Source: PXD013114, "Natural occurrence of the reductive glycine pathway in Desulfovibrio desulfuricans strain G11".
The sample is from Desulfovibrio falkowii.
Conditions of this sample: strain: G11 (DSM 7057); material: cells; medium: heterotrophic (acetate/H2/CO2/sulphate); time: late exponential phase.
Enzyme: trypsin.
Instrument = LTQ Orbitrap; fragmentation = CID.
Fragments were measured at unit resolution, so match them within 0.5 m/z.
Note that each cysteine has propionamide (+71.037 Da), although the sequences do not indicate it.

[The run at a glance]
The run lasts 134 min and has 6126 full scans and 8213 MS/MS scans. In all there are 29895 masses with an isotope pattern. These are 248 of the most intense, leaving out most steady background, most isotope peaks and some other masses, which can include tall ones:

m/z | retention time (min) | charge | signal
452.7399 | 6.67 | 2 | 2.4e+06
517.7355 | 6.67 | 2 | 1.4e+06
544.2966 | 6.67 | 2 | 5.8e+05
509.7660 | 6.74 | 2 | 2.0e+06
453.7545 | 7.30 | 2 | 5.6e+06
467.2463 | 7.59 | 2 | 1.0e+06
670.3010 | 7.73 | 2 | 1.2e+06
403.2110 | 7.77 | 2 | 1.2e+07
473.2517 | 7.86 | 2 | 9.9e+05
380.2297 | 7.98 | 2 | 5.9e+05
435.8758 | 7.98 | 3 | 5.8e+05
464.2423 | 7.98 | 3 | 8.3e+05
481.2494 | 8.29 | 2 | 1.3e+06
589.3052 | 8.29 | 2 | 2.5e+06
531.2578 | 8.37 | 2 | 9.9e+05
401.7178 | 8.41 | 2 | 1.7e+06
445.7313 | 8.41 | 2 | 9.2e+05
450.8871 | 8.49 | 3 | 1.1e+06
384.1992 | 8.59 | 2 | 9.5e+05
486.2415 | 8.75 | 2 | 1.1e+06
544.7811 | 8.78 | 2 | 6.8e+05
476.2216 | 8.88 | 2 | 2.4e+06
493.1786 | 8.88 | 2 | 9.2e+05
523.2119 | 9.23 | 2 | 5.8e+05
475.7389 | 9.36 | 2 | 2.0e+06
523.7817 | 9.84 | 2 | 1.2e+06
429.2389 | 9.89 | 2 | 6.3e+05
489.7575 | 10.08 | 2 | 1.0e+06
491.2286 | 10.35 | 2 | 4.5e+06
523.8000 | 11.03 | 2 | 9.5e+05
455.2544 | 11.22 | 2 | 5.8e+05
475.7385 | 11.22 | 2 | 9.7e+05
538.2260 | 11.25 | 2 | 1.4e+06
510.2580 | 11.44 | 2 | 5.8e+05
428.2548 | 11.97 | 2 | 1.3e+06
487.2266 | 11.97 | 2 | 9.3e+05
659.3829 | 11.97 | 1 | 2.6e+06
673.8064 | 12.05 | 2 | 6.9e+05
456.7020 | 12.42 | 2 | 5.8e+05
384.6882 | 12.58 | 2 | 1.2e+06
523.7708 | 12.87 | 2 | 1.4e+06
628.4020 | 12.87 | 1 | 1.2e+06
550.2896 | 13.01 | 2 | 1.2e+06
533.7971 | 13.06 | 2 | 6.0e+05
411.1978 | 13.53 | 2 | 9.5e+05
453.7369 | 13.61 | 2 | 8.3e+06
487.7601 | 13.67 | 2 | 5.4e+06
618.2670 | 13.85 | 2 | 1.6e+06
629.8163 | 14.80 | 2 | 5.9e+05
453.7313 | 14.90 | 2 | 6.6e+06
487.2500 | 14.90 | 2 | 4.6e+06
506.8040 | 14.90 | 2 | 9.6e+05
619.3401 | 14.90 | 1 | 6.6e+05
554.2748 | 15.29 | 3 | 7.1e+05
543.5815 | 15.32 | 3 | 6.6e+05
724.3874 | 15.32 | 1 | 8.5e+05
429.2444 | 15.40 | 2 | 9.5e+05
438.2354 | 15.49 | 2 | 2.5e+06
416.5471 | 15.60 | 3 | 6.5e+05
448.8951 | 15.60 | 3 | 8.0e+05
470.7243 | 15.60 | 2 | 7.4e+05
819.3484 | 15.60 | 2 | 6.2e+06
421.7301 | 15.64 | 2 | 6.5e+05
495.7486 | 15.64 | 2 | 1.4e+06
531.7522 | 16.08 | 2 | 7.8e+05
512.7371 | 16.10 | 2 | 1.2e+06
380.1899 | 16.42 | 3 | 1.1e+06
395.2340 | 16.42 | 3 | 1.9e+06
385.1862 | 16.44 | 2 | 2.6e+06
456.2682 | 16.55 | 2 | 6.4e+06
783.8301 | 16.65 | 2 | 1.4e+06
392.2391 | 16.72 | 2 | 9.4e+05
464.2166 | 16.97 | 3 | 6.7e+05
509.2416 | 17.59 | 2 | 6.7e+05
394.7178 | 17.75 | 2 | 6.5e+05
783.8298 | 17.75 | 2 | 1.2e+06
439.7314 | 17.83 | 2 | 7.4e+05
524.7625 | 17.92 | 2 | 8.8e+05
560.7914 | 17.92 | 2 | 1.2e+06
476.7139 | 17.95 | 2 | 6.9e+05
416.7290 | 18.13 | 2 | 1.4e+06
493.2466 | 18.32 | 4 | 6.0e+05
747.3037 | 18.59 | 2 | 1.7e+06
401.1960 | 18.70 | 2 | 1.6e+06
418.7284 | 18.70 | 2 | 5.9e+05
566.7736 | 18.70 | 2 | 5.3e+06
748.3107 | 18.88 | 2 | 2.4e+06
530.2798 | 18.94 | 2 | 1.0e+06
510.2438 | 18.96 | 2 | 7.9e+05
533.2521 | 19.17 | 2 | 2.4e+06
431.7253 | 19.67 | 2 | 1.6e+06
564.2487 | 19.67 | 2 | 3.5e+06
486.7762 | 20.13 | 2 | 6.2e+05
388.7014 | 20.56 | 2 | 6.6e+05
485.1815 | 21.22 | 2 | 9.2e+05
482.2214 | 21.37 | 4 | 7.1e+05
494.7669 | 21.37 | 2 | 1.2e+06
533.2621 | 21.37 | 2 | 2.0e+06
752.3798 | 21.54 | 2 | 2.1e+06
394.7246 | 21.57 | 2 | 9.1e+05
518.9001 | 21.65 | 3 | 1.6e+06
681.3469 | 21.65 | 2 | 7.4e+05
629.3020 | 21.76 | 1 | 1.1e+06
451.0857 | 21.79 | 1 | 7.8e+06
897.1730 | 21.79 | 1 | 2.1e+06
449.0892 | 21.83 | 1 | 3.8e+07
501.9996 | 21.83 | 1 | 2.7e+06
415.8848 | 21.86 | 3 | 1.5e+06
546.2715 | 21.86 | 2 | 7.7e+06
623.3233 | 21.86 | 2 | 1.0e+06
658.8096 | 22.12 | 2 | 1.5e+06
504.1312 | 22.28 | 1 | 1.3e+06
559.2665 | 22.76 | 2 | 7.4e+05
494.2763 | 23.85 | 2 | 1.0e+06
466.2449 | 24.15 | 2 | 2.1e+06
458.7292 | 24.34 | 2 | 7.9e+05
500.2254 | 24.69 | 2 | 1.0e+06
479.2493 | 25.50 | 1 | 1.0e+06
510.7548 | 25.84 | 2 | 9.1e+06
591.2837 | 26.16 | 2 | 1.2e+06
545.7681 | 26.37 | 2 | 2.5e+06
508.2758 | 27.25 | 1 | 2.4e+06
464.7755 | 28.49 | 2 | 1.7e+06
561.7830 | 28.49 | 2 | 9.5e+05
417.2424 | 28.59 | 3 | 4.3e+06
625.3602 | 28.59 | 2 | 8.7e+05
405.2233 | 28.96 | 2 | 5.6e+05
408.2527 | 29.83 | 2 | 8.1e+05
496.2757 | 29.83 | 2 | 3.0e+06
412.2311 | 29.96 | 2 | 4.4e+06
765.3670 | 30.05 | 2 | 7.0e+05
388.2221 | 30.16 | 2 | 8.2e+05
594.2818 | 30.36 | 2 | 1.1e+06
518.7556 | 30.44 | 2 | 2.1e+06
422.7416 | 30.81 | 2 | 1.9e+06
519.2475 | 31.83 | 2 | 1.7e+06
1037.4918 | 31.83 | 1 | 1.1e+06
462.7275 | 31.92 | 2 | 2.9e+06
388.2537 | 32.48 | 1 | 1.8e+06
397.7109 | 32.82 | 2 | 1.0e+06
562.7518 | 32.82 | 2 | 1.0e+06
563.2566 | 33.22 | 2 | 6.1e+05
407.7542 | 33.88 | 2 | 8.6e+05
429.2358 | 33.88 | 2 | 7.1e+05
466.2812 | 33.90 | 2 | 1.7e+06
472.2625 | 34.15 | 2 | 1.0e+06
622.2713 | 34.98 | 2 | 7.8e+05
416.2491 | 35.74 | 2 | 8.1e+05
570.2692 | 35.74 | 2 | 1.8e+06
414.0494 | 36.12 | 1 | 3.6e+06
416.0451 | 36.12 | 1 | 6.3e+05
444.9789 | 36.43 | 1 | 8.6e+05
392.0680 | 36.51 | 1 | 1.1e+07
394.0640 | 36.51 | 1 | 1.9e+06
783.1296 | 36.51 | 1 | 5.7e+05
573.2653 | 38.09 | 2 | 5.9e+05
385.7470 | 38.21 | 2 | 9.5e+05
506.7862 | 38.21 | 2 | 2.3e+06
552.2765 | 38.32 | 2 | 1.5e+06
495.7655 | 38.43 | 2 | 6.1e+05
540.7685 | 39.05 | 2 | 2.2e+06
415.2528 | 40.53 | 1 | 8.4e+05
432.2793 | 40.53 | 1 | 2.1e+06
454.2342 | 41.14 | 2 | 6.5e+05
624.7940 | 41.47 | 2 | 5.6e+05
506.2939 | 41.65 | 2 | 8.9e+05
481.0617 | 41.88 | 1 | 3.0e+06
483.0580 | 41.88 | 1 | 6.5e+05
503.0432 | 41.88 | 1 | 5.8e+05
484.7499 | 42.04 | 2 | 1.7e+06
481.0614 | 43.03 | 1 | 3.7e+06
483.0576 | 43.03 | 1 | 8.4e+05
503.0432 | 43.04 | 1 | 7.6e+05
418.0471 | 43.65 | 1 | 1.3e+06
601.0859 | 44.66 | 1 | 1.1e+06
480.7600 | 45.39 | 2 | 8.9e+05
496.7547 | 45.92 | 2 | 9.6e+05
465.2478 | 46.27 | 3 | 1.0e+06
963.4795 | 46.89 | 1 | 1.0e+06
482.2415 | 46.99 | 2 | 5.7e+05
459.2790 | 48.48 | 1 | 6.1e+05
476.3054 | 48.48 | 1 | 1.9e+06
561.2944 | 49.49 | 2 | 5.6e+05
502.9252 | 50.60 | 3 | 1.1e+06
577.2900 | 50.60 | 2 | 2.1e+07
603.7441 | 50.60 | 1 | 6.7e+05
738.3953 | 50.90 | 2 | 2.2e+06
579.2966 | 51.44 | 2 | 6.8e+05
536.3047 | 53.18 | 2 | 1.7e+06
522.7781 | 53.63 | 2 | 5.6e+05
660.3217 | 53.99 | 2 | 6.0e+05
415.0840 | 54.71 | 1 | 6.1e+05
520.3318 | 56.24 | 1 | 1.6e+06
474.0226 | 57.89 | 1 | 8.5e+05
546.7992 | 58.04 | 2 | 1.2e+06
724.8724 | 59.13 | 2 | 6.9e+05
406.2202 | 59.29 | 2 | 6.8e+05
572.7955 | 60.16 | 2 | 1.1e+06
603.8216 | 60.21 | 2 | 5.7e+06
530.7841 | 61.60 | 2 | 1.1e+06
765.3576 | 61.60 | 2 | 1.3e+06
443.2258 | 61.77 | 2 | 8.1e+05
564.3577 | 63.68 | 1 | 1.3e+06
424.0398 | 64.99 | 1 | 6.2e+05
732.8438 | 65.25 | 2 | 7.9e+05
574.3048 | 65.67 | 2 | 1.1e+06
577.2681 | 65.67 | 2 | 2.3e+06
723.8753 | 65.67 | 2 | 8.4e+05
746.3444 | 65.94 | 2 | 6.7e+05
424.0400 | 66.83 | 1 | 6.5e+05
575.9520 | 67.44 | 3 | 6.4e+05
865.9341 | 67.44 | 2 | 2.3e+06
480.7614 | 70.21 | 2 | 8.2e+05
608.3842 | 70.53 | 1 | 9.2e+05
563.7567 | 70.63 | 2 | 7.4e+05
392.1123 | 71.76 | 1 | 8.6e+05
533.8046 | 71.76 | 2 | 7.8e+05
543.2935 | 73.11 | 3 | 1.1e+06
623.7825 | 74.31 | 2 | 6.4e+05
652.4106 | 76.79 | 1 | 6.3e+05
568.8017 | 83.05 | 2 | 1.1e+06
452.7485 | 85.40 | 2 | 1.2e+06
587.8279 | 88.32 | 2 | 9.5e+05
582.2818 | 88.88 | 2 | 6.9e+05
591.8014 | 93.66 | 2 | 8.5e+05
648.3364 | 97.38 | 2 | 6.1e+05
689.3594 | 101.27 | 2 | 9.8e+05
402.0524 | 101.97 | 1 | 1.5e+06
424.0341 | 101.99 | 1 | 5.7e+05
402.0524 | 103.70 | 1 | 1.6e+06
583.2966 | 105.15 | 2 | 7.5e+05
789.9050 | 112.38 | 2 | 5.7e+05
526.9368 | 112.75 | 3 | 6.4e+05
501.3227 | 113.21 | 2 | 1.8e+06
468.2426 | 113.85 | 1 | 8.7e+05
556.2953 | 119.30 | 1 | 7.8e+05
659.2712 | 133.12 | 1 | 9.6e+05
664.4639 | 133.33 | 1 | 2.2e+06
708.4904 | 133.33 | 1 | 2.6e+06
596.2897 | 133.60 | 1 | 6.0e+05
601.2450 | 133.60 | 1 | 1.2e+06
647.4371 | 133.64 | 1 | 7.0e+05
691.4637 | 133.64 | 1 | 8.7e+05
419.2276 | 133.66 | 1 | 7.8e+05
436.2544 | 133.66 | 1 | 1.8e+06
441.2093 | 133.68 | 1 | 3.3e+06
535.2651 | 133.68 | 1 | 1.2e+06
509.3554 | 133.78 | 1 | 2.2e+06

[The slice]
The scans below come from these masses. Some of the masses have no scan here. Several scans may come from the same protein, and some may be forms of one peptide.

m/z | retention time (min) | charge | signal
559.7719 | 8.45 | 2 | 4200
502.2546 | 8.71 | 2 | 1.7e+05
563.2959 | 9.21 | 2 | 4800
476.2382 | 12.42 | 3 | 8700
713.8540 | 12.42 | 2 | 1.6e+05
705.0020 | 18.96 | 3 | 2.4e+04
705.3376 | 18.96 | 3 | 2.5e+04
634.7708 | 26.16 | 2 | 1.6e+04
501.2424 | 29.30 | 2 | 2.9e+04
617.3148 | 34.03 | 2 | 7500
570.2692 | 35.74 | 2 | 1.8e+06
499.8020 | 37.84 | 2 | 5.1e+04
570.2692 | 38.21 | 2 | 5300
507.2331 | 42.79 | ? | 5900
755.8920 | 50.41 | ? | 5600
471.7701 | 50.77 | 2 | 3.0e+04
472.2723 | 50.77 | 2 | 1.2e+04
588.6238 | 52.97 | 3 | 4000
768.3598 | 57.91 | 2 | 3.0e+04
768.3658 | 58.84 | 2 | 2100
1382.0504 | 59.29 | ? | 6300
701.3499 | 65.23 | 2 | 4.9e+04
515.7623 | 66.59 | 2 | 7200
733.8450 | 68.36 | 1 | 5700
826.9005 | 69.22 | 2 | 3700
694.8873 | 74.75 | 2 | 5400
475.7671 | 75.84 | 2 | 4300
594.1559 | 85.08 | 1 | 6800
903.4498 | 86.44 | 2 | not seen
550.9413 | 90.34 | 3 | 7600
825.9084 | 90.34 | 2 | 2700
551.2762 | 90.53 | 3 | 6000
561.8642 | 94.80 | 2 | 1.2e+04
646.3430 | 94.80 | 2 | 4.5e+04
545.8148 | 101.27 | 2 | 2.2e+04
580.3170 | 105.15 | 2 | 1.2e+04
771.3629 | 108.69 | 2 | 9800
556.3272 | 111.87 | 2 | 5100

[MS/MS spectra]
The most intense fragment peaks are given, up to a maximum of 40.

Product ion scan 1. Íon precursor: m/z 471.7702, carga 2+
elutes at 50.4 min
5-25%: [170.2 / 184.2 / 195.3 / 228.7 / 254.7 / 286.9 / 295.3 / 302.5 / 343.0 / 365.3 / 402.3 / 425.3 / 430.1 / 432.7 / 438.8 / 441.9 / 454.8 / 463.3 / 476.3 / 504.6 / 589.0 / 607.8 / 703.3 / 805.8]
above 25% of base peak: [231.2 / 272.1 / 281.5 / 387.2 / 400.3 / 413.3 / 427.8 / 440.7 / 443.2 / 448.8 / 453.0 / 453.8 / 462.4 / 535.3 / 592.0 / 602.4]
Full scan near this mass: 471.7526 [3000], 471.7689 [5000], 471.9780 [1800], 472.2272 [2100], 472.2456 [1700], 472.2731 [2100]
Likeliest peptide: LGGLELANR
Probability correct: 90%
Lower-ranked matches: none close
Identified fragments:
272.1  y2-NH3
387.2  y7²⁺
462.4  parent-H2O²⁺
602.4  y5

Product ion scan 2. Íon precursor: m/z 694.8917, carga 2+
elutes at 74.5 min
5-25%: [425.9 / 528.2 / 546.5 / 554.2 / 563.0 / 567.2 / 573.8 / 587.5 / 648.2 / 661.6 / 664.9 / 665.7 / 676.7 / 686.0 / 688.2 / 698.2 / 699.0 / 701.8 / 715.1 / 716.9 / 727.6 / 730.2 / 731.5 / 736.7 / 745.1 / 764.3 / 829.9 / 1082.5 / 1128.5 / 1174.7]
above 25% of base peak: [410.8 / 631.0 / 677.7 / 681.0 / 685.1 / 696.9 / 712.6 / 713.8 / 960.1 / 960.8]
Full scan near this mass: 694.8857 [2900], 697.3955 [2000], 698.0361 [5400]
Likeliest peptide: not identified

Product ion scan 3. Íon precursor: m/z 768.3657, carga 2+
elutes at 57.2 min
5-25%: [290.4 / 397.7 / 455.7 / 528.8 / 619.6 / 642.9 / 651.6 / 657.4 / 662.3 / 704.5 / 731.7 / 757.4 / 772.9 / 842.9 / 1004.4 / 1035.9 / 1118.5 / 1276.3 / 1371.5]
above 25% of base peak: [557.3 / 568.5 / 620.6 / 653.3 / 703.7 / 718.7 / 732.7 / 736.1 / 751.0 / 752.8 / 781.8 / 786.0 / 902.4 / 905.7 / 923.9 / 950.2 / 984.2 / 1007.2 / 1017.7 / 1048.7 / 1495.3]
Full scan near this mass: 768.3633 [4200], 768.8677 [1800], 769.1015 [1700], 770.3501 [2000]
Likeliest peptide: VLGMQGACADGDSLK
Probability correct: 99%
Lower-ranked matches: none close
Identified fragments:
568.5  y11²⁺
653.3  y13-H2O²⁺
657.4  b7
662.3  y13²⁺
718.7  y14²⁺
902.4  b9
950.2  y9
1007.2  y10
1276.3  b13
1371.5  b14-H2O

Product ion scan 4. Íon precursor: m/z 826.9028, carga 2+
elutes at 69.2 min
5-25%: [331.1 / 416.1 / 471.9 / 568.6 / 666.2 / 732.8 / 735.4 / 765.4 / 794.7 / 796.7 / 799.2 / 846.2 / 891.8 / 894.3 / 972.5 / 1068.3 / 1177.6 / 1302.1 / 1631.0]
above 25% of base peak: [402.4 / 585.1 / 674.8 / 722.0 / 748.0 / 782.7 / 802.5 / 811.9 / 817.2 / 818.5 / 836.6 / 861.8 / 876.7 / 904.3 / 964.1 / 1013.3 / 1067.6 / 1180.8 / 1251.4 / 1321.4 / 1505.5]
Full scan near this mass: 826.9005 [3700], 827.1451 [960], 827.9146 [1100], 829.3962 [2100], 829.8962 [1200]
Likeliest peptide: TSDPAIYAGGDCVAIK as its M+1 isotope
Probability correct: 99%
Lower-ranked matches: none close
Identified fragments:
331.1  y3
471.9  b5
585.1  b6
674.8  y13²⁺
732.8  y14²⁺
748.0  b7
817.2  parent-H2O²⁺
904.3  y9
1067.6  y10
1180.8  y11
1251.4  y12
1321.4  b13
1505.5  b15

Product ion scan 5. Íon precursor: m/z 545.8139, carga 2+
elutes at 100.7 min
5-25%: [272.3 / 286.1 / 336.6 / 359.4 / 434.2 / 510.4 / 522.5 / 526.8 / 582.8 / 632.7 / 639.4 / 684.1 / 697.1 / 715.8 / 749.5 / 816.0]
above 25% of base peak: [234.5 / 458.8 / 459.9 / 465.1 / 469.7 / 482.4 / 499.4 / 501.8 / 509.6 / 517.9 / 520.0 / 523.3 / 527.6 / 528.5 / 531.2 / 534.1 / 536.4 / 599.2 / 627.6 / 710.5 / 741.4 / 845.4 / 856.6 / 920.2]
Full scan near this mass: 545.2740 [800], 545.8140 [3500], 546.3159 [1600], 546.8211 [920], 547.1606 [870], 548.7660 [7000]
Likeliest peptide: AYDGLLVLAR
Probability correct: 99%
Lower-ranked matches: none close
Identified fragments:
286.1  y5²⁺
359.4  y3
741.4  y7
845.4  b8
856.6  y8

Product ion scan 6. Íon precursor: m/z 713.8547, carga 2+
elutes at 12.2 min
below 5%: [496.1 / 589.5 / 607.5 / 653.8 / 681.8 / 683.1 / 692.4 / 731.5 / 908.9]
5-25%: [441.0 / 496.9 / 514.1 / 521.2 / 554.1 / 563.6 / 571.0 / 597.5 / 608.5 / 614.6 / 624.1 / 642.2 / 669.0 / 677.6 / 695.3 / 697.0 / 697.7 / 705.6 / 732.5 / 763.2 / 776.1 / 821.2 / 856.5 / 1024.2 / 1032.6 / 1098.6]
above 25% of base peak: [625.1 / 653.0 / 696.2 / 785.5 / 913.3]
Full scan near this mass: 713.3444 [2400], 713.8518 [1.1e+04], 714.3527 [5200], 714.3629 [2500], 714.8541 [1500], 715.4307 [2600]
Likeliest peptide: LTNNAGAPVADNNR
Probability correct: 90%
Lower-ranked matches: none close
Identified fragments:
496.1  b5-H2O
514.1  b5
554.1  b6-NH3
624.1  b7-H2O
625.1  b7-NH3
642.2  b7
705.6  parent-NH3²⁺
785.5  y7
856.5  y8
913.3  y9
1024.2  b11
1098.6  y11

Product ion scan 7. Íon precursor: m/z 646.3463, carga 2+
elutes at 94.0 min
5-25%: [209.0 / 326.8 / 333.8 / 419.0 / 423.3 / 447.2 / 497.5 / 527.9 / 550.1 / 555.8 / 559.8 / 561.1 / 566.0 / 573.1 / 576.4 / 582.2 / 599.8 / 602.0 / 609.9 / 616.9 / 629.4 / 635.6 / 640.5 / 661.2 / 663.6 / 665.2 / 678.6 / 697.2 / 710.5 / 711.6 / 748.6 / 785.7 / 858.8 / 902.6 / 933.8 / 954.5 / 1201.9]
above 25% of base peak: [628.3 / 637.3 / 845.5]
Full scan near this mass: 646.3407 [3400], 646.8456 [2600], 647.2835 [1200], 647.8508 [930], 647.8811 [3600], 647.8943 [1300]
Likeliest peptide: LGYLPLGSMANR
Probability correct: 90%
Lower-ranked matches: none close
Identified fragments:
423.3  y8²⁺
447.2  b4
637.3  parent-H2O²⁺
748.6  y7
845.5  y8

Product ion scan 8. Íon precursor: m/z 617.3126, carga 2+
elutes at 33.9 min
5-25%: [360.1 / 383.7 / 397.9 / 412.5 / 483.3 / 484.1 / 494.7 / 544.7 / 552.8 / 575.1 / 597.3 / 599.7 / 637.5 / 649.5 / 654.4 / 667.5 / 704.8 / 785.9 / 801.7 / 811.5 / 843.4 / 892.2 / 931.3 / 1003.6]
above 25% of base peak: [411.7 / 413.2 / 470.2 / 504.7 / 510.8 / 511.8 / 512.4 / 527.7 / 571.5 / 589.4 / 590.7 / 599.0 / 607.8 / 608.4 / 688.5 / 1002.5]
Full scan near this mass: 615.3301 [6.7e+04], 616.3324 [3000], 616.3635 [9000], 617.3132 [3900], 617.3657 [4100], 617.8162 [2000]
Likeliest peptide: VMTTIVNDGQR
Probability correct: 99%
Lower-ranked matches: none close
Identified fragments:
360.1  y3
589.4  y5
608.4  parent-H2O²⁺
688.5  y6
801.7  y7

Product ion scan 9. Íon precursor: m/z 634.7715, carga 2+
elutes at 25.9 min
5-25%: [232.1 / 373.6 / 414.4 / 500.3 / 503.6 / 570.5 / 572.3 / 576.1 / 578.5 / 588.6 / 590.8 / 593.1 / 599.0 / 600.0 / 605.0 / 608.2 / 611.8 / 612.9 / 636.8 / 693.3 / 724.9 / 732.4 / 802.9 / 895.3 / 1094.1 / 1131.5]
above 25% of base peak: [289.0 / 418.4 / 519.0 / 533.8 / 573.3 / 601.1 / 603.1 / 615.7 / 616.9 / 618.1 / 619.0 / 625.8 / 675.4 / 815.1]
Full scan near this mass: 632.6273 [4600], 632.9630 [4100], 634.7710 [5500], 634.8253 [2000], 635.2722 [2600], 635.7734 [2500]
Likeliest peptide: EDEYGGSLENR
Probability correct: 99%
Lower-ranked matches: none close
Identified fragments:
289.0  y2
519.0  b4-H2O
570.5  y10²⁺
576.1  b5-H2O
625.8  parent-H2O²⁺
675.4  y6
732.4  y7
895.3  y8

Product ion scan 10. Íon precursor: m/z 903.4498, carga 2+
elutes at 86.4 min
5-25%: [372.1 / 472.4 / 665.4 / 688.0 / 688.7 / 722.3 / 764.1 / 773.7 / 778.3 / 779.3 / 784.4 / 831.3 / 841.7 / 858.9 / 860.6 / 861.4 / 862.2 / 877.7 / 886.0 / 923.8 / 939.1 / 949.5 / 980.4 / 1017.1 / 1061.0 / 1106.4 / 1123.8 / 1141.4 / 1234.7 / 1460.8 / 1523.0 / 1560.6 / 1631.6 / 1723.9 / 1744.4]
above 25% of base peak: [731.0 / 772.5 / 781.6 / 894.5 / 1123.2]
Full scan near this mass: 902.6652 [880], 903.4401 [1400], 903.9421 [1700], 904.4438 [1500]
Likeliest peptide: LMTPEQQEALFGNTAR
Probability correct: 99%
Lower-ranked matches: none close
Identified fragments:
665.4  y6
731.0  y13²⁺
772.5  y14-H2O²⁺
778.3  y7
779.3  y7 13C
781.6  y14²⁺
831.3  y8-H2O
894.5  parent-H2O²⁺
1106.4  y10
1141.4  b10
1460.8  y13
1560.6  b14
1631.6  b15

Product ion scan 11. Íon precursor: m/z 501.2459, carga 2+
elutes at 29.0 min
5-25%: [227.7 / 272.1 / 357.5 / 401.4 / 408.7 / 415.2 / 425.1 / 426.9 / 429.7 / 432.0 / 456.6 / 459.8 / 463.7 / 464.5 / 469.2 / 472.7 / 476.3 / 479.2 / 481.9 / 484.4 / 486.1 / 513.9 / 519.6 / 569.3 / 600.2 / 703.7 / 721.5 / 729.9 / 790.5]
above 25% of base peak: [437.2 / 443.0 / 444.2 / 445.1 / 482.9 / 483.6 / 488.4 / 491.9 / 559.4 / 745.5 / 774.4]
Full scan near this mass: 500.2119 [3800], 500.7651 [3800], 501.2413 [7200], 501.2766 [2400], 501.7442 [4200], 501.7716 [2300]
Likeliest peptide: GAQWADTPR
Probability correct: 99%
Lower-ranked matches: none close
Identified fragments:
272.1  y2
425.1  b4-H2O
437.2  y7²⁺
443.0  b4
472.7  y8²⁺
488.4  y4
491.9  parent-H2O²⁺
559.4  y5
745.5  y6

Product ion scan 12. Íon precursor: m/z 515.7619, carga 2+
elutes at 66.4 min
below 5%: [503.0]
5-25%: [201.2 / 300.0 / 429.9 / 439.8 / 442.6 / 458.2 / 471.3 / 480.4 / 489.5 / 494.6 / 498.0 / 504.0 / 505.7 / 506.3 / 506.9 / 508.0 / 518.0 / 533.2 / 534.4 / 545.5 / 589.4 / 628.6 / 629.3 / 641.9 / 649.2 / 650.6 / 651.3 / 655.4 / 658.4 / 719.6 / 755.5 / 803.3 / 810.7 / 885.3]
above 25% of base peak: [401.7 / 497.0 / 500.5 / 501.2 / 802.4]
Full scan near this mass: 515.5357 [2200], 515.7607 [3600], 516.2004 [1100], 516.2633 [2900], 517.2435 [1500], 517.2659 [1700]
Likeliest peptide: DLFEHIEK
Probability correct: 99%
Lower-ranked matches: none close
Identified fragments:
201.2  a2
401.7  y6²⁺
458.2  y7²⁺
506.9  parent-H2O²⁺
655.4  y5
755.5  b6
802.4  y6
803.3  y6 13C

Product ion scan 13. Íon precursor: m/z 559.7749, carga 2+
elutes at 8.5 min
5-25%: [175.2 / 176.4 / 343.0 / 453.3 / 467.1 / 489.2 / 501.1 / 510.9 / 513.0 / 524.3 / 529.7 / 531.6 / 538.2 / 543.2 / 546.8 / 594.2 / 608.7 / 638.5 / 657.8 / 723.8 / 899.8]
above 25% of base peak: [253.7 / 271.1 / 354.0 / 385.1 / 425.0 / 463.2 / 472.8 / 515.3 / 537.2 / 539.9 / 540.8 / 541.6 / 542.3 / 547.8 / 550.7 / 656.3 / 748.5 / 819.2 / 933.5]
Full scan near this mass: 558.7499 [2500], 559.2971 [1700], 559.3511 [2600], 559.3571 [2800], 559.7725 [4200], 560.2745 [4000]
Likeliest peptide: NAGGAADVSASAK
Probability correct: 90%
Lower-ranked matches: none close
Identified fragments:
343.0  a5
354.0  b5-NH3
463.2  y5
467.1  y11²⁺
550.7  parent-H2O²⁺
656.3  b8
748.5  y8
819.2  y9
933.5  y11

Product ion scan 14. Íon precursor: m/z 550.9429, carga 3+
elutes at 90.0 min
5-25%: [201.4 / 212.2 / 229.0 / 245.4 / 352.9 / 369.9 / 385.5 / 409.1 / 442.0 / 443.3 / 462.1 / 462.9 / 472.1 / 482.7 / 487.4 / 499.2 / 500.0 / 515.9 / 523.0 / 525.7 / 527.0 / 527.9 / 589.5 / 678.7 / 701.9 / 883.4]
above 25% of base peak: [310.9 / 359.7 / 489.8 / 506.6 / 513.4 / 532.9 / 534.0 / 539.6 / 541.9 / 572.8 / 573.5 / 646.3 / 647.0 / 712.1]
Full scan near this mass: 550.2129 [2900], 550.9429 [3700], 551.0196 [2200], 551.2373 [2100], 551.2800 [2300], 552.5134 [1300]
Likeliest peptide: NNMFFIDARPAAAGR
Probability correct: 90%
Lower-ranked matches: none close
Identified fragments:
229.0  b2
359.7  b3
385.5  y8²⁺
499.2  y10²⁺
541.9  y6
572.8  y11²⁺
646.3  y12²⁺
712.1  y13²⁺

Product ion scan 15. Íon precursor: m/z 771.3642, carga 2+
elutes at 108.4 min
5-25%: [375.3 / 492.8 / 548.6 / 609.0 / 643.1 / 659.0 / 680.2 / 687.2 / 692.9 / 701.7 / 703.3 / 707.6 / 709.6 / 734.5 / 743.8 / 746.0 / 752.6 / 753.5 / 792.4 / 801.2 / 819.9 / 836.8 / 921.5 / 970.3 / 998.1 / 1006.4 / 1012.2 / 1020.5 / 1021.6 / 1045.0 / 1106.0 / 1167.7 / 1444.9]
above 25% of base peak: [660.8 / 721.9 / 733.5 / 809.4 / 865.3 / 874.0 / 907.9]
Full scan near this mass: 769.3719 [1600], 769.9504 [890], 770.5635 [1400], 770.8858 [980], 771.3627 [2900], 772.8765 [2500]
Likeliest peptide: PYNFCLPSLSCR
Probability correct: 90%
Lower-ranked matches: none close
Identified fragments:
375.3  b3
733.5  y6
734.5  y6 13C
792.4  b6-NH3
809.4  b6
1020.5  y8
1021.6  y8 13C
1167.7  y9
1444.9  y11

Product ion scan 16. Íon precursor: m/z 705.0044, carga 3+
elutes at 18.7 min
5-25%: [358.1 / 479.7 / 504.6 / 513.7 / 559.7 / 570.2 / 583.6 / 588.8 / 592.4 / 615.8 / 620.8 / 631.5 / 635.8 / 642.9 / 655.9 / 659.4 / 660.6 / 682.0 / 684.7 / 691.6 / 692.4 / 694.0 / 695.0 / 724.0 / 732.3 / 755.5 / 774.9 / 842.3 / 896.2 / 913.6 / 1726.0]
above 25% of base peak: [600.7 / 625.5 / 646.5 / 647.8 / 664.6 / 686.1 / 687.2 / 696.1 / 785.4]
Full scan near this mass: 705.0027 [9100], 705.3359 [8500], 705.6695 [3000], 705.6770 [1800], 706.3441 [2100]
Likeliest peptide: SNDQNKLTNNAGAPVADNNR
Probability correct: 60%
Lower-ranked matches: other (40%)
Identified fragments:
600.7  b11²⁺
620.8  b12-NH3²⁺ or b12-H2O²⁺
655.9  b13-H2O²⁺
659.4  a6
664.6  b13²⁺
785.4  y7
913.6  y9

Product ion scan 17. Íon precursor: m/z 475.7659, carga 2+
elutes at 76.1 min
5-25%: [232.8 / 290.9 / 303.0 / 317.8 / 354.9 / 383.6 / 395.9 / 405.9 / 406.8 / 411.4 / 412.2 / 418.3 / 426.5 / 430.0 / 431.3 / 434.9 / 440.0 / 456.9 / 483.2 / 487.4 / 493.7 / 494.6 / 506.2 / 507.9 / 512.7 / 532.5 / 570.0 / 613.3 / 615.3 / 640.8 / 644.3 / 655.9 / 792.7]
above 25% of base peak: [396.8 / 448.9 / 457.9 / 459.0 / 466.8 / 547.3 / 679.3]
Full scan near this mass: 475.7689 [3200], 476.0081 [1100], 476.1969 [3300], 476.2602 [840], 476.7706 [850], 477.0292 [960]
Likeliest peptide: ASLFSQIGK
Probability correct: 95%
Lower-ranked matches: none close
Identified fragments:
396.8  y7²⁺
466.8  parent-H2O²⁺
506.2  b5
532.5  y5
679.3  y6

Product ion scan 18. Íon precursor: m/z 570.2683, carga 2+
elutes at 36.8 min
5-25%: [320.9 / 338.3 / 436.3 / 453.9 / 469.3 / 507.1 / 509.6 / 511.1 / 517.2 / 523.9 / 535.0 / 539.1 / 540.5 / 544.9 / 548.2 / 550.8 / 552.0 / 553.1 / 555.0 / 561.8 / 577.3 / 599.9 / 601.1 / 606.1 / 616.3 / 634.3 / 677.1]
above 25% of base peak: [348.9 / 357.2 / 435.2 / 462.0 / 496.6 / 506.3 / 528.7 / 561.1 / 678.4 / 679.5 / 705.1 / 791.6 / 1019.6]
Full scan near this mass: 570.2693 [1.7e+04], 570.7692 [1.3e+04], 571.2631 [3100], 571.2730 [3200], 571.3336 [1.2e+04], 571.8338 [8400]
Likeliest peptide: CCITAAPYR
Probability correct: 99%
Lower-ranked matches: none close
Identified fragments:
338.3  y2
348.9  b2
435.2  y3
436.3  y3 13C
462.0  b3
506.3  y4
507.1  y4 13C
561.1  parent-H2O²⁺
577.3  y5
616.3  b5-H2O
634.3  b5
678.4  y6
679.5  y6 13C
705.1  b6
791.6  y7

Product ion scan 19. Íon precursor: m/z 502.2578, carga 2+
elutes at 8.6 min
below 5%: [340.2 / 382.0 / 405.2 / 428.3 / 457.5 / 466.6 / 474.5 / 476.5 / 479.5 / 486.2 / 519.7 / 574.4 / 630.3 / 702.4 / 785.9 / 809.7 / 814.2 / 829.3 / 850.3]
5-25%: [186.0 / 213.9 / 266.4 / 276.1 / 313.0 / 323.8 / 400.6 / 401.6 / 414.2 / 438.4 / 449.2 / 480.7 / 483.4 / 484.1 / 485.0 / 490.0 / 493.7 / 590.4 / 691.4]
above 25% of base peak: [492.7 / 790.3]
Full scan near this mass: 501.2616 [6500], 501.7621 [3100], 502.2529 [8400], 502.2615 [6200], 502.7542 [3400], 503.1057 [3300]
Likeliest peptide: NVVTGQEEK
Probability correct: 98%
Lower-ranked matches: none close
Identified fragments:
186.0  a2
213.9  b2
276.1  y2
313.0  b3
405.2  y3
414.2  b4
590.4  y5
691.4  y6
790.3  y7

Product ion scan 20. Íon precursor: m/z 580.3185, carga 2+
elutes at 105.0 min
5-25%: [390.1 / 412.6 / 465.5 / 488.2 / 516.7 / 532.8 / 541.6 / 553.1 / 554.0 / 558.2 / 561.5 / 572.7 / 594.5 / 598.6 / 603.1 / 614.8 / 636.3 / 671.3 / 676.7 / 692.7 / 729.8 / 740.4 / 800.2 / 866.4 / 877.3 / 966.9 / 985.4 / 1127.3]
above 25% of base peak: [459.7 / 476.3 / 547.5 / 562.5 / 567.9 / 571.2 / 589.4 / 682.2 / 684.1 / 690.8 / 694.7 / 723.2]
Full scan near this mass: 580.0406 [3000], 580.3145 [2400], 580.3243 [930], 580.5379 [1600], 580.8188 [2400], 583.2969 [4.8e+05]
Likeliest peptide: DLENVLSLTR
Probability correct: 90%
Lower-ranked matches: none close
Identified fragments:
476.3  y4
589.4  y5
866.4  b8-H2O
985.4  b9

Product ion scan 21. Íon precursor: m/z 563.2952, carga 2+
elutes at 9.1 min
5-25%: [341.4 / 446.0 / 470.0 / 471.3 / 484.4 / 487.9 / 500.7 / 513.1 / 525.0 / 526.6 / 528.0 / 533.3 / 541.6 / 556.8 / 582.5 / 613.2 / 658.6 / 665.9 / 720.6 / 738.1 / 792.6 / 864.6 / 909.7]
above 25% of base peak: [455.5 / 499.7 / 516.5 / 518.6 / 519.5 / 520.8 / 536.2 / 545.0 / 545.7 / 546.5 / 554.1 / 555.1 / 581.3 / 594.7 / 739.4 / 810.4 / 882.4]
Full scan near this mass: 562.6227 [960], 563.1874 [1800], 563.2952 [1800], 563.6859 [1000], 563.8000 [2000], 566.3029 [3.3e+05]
Likeliest peptide: TDVATGTVHPK
Probability correct: 99%
Lower-ranked matches: none close
Identified fragments:
455.5  y9²⁺
554.1  parent-H2O²⁺
581.3  y5
739.4  y7
810.4  y8
882.4  b9
909.7  y9

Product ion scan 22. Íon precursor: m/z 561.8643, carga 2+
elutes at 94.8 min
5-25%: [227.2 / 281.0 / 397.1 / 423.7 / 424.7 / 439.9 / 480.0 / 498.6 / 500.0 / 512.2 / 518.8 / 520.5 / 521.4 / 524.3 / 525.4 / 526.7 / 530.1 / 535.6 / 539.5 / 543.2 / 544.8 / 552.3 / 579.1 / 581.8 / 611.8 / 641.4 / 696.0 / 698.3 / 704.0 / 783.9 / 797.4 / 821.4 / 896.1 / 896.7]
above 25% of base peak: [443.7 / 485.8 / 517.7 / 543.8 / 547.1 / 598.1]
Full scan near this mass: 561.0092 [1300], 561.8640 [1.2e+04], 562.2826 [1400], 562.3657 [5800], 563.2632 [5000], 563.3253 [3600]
Likeliest peptide: ILVVGGVALGPK
Probability correct: 99%
Lower-ranked matches: none close
Identified fragments:
227.2  b2 or y2-NH3
485.8  y5
521.4  b6-H2O
539.5  b6
641.4  y7
797.4  y9
896.7  y10

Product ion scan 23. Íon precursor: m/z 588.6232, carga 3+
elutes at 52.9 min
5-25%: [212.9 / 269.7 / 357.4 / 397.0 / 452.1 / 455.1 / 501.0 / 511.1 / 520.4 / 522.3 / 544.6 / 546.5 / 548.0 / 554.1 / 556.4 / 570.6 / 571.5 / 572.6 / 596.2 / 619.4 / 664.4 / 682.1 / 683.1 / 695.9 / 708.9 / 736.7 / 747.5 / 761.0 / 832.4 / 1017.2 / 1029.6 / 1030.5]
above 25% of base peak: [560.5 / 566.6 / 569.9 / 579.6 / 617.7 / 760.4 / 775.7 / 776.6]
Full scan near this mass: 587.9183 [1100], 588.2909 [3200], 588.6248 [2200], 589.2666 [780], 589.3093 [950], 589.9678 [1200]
Likeliest peptide: VLGMQGACADGDSLKAR as its M+1 isotope
Probability correct: 90%
Lower-ranked matches: none close
Identified fragments:
452.1  b9²⁺
455.1  y13³⁺
554.1  y10²⁺
556.4  y5-H2O
617.7  y12²⁺
682.1  y13²⁺
747.5  y14²⁺
775.7  y15²⁺
832.4  y16²⁺

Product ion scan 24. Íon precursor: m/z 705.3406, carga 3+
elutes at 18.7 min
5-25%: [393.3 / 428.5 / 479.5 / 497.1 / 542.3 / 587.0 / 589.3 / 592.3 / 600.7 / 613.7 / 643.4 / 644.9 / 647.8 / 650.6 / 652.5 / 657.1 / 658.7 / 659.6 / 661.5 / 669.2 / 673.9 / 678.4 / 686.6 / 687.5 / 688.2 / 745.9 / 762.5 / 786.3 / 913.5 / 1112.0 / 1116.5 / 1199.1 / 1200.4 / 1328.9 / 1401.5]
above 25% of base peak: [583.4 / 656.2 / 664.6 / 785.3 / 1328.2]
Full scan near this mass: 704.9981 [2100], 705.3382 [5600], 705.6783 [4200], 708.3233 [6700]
Likeliest peptide: SNDQNKLTNNAGAPVADNNR as its M+1 isotope
Probability correct: 90%
Lower-ranked matches: none close
Identified fragments:
393.3  y7²⁺
542.3  b5-NH3
589.3  y5
600.7  b11²⁺
656.2  b13-H2O²⁺ or b13-NH3²⁺
664.6  b13²⁺
669.2  b6-H2O
687.5  b6
688.2  y6
785.3  y7
786.3  y7 13C
913.5  y9
1200.4  b11

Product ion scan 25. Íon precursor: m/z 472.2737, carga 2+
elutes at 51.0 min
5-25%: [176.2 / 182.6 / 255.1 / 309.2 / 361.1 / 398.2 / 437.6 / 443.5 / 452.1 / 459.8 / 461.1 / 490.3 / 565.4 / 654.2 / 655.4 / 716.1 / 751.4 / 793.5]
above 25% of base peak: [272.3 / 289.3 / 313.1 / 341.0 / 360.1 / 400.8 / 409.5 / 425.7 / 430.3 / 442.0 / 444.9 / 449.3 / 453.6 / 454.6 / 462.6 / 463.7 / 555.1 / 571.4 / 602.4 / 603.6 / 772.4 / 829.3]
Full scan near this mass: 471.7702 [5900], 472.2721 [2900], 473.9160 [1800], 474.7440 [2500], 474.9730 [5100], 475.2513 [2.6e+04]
Likeliest peptide: LGGLELANR as its M+1 isotope
Probability correct: 99%
Lower-ranked matches: none close
Identified fragments:
289.3  y2
341.0  b4
360.1  y3
361.1  y3 13C
452.1  b5-H2O
462.6  parent-H2O²⁺
565.4  b6-H2O
602.4  y5
603.6  y5 13C
654.2  b7
751.4  b8-NH3
772.4  y7
829.3  y8

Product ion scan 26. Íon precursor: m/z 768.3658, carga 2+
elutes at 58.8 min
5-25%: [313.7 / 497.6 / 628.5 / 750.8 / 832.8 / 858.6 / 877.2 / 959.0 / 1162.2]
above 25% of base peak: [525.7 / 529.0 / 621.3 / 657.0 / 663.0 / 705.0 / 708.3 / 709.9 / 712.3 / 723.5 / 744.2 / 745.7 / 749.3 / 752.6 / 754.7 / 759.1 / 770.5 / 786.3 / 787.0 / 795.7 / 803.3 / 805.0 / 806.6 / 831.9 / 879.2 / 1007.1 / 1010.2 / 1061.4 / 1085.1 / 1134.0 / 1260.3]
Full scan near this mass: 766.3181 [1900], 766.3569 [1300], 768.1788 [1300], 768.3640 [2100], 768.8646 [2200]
Likeliest peptide: VLGMQGACADGDSLK
Probability correct: 60%
Lower-ranked matches: other (40%)
Identified fragments:
529.0  b5
657.0  b7
705.0  y7
759.1  parent-H2O²⁺
879.2  y8
1007.1  y10

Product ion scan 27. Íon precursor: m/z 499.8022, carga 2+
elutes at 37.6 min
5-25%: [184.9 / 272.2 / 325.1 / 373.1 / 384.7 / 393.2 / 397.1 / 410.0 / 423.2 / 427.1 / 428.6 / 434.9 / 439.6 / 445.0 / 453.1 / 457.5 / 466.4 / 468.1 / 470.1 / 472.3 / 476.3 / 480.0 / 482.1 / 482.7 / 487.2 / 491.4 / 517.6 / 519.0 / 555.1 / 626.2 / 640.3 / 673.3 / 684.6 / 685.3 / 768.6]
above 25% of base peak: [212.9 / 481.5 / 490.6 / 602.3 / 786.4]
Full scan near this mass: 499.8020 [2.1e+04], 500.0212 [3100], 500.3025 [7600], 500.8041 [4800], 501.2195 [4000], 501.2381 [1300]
Likeliest peptide: LVLATGATPR
Probability correct: 99%
Lower-ranked matches: none close
Identified fragments:
184.9  a2
212.9  b2
272.2  y2
373.1  y3
397.1  b4
427.1  y4-NH3
490.6  parent-H2O²⁺
555.1  b6
602.3  y6
626.2  b7
673.3  y7
786.4  y8

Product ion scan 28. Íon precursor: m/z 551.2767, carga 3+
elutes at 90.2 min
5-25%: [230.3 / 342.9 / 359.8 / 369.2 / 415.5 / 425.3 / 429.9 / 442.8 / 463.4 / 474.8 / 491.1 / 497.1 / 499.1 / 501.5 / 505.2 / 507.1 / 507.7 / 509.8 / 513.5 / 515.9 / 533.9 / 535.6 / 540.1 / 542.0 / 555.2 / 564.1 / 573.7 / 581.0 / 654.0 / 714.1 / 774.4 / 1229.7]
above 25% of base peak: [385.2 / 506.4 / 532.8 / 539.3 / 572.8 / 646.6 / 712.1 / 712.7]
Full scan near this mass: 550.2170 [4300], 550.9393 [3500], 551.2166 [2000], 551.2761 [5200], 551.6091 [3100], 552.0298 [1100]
Likeliest peptide: NNMFFIDARPAAAGR as its M+1 isotope
Probability correct: 95%
Lower-ranked matches: none close
Identified fragments:
385.2  y8²⁺
442.8  y9²⁺
499.1  y10²⁺
507.1  b4
555.2  b9²⁺
572.8  y11²⁺
646.6  y12²⁺
712.1  y13²⁺

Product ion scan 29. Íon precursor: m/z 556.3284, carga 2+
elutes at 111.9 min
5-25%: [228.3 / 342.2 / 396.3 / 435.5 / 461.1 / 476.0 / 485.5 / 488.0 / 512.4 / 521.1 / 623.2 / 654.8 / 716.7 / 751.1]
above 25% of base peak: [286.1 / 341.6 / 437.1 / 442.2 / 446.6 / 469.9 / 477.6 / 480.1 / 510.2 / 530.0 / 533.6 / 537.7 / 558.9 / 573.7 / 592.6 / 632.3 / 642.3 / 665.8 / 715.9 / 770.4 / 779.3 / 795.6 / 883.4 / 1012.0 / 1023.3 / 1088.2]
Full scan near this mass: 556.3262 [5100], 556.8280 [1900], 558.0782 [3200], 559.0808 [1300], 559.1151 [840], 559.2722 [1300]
Likeliest peptide: DILQPLVWK
Probability correct: 98%
Lower-ranked matches: none close
Identified fragments:
342.2  b3
442.2  y7²⁺
642.3  y5
770.4  y6
779.3  b7
883.4  y7

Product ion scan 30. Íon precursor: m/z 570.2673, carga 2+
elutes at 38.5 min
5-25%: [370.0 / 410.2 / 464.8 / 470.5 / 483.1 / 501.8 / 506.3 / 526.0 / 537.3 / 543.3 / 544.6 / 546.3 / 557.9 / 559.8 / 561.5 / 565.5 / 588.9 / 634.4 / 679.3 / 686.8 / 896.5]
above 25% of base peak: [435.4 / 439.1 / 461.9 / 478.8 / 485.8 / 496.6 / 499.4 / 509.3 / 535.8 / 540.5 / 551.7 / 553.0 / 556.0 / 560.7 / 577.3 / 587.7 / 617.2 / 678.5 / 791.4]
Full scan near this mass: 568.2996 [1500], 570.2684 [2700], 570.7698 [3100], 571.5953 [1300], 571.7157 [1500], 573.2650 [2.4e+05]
The same precursor as scan 18, but 2 min later. Recurring here: scan 18's b5, y3, y4, y5, y6 and y7.
Likeliest peptide: CCITAAPYR
Probability correct: 99%
Lower-ranked matches: none close
Identified fragments:
435.4  y3
506.3  y4
577.3  y5
634.4  b5
678.5  y6
791.4  y7

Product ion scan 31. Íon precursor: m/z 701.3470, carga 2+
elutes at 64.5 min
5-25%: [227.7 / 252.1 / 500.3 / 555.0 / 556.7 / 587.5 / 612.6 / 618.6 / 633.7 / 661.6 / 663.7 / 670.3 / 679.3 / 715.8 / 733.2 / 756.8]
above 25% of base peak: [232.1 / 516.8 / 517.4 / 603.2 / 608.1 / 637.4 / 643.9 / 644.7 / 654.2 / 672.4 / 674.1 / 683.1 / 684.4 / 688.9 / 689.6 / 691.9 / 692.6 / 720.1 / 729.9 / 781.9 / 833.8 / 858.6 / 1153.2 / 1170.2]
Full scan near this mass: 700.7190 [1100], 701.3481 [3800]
Likeliest peptide: NLTDAEAQDLVGR
Probability correct: 90%
Lower-ranked matches: none close
Identified fragments:
227.7  b2
232.1  y2
643.9  b6 or y12²⁺
670.3  y6-NH3
691.9  parent-H2O²⁺
1170.2  b11

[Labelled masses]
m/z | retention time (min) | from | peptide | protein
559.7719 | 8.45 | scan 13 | NAGGAADVSASAK | Methyl-accepting chemotaxis protein (A0ABQ0E8F3)
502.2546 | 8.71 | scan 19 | NVVTGQEEK | FAD-dependent oxidoreductase (A0ABQ0E4K8)
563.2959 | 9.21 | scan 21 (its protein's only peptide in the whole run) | TDVATGTVHPK | tyrS (rests on one peptide)
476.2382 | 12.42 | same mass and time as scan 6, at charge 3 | LTNNAGAPVADNNR | Catalase (A0ABQ0E6I3)
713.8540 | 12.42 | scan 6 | LTNNAGAPVADNNR | Catalase (A0ABQ0E6I3)
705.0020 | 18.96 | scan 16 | SNDQNKLTNNAGAPVADNNR (uncertain) | Catalase (A0ABQ0E6I3), if the peptide is right
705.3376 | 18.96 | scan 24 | SNDQNKLTNNAGAPVADNNR as its M+1 isotope | Catalase (A0ABQ0E6I3)
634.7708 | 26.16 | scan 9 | EDEYGGSLENR | NADH:flavin oxidoreductase/NADH oxidase (A0ABQ0E6F8)
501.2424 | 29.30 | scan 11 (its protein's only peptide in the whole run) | GAQWADTPR | NAD(P)-dependent oxidoreductase (A0ABQ0E709) (rests on one peptide)
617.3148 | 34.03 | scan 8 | VMTTIVNDGQR | Methyl-accepting chemotaxis protein (A0ABQ0E8F3)
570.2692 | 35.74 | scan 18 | CCITAAPYR | -
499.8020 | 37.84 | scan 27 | LVLATGATPR | FAD-dependent oxidoreductase (A0ABQ0E4K8)
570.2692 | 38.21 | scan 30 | CCITAAPYR | -
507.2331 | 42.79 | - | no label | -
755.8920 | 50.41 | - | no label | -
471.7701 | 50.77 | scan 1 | LGGLELANR | NADH:flavin oxidoreductase/NADH oxidase (A0ABQ0E6F8)
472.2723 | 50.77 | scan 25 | LGGLELANR as its M+1 isotope | NADH:flavin oxidoreductase/NADH oxidase (A0ABQ0E6F8)
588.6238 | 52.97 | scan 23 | VLGMQGACADGDSLKAR as its M+1 isotope | FAD-dependent oxidoreductase (A0ABQ0E4K8)
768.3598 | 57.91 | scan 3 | VLGMQGACADGDSLK | FAD-dependent oxidoreductase (A0ABQ0E4K8)
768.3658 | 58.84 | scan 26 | VLGMQGACADGDSLK (uncertain) | FAD-dependent oxidoreductase (A0ABQ0E4K8), if the peptide is right
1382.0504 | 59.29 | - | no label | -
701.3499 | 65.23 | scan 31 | NLTDAEAQDLVGR | Catalase (A0ABQ0E6I3)
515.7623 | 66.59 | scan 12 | DLFEHIEK | Catalase (A0ABQ0E6I3)
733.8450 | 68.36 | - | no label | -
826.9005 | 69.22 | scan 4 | TSDPAIYAGGDCVAIK as its M+1 isotope | FAD-dependent oxidoreductase (A0ABQ0E4K8)
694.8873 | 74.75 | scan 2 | no label | -
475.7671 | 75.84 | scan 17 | ASLFSQIGK | Catalase (A0ABQ0E6I3)
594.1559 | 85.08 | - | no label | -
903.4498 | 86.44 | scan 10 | LMTPEQQEALFGNTAR | Catalase (A0ABQ0E6I3)
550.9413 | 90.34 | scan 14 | NNMFFIDARPAAAGR | FAD-dependent oxidoreductase (A0ABQ0E4K8)
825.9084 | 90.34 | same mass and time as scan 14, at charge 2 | NNMFFIDARPAAAGR | FAD-dependent oxidoreductase (A0ABQ0E4K8)
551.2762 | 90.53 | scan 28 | NNMFFIDARPAAAGR as its M+1 isotope | FAD-dependent oxidoreductase (A0ABQ0E4K8)
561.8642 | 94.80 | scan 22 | ILVVGGVALGPK | FAD-dependent oxidoreductase (A0ABQ0E4K8)
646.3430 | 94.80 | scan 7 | LGYLPLGSMANR | FAD-dependent oxidoreductase (A0ABQ0E4K8)
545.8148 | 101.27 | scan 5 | AYDGLLVLAR | FAD-dependent oxidoreductase (A0ABQ0E4K8)
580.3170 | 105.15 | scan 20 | DLENVLSLTR | FAD-dependent oxidoreductase (A0ABQ0E4K8)
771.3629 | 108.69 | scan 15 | PYNFCLPSLSCR | -
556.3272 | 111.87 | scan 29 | DILQPLVWK | CehA/McbA family metallohydrolase (A0ABQ0E9Q8)

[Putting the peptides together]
- Scans 1, 9 and 25: 2 peptides of NADH:flavin oxidoreductase/NADH oxidase (Defa_06680, A0ABQ0E6F8). These scans cover residues 10-18 and 196-206 of its 365 residues.
- Scans 3, 4, 5, 7, 14, 19, 20, 22, 23, 27 and 28: 10 peptides of FAD-dependent oxidoreductase (Defa_00990, A0ABQ0E4K8). These scans cover residues 5-16, 102-110, 116-125, 133-142, 283-298, 305-316, 398-414, 483-497 and 537-546 of its 569 residues. Scan 26 may belong here too.
- Scans 6, 10, 12, 17, 24 and 31: 6 peptides of Catalase (Defa_08420, A0ABQ0E6I3). These scans cover residues 2-21, 78-86, 225-237, 245-252 and 431-446 of its 485 residues. Scan 16 may belong here too.
- Scans 8 and 13: 2 peptides of Methyl-accepting chemotaxis protein (Defa_15510, A0ABQ0E8F3). These scans cover residues 201-211 and 451-463 of its 675 residues.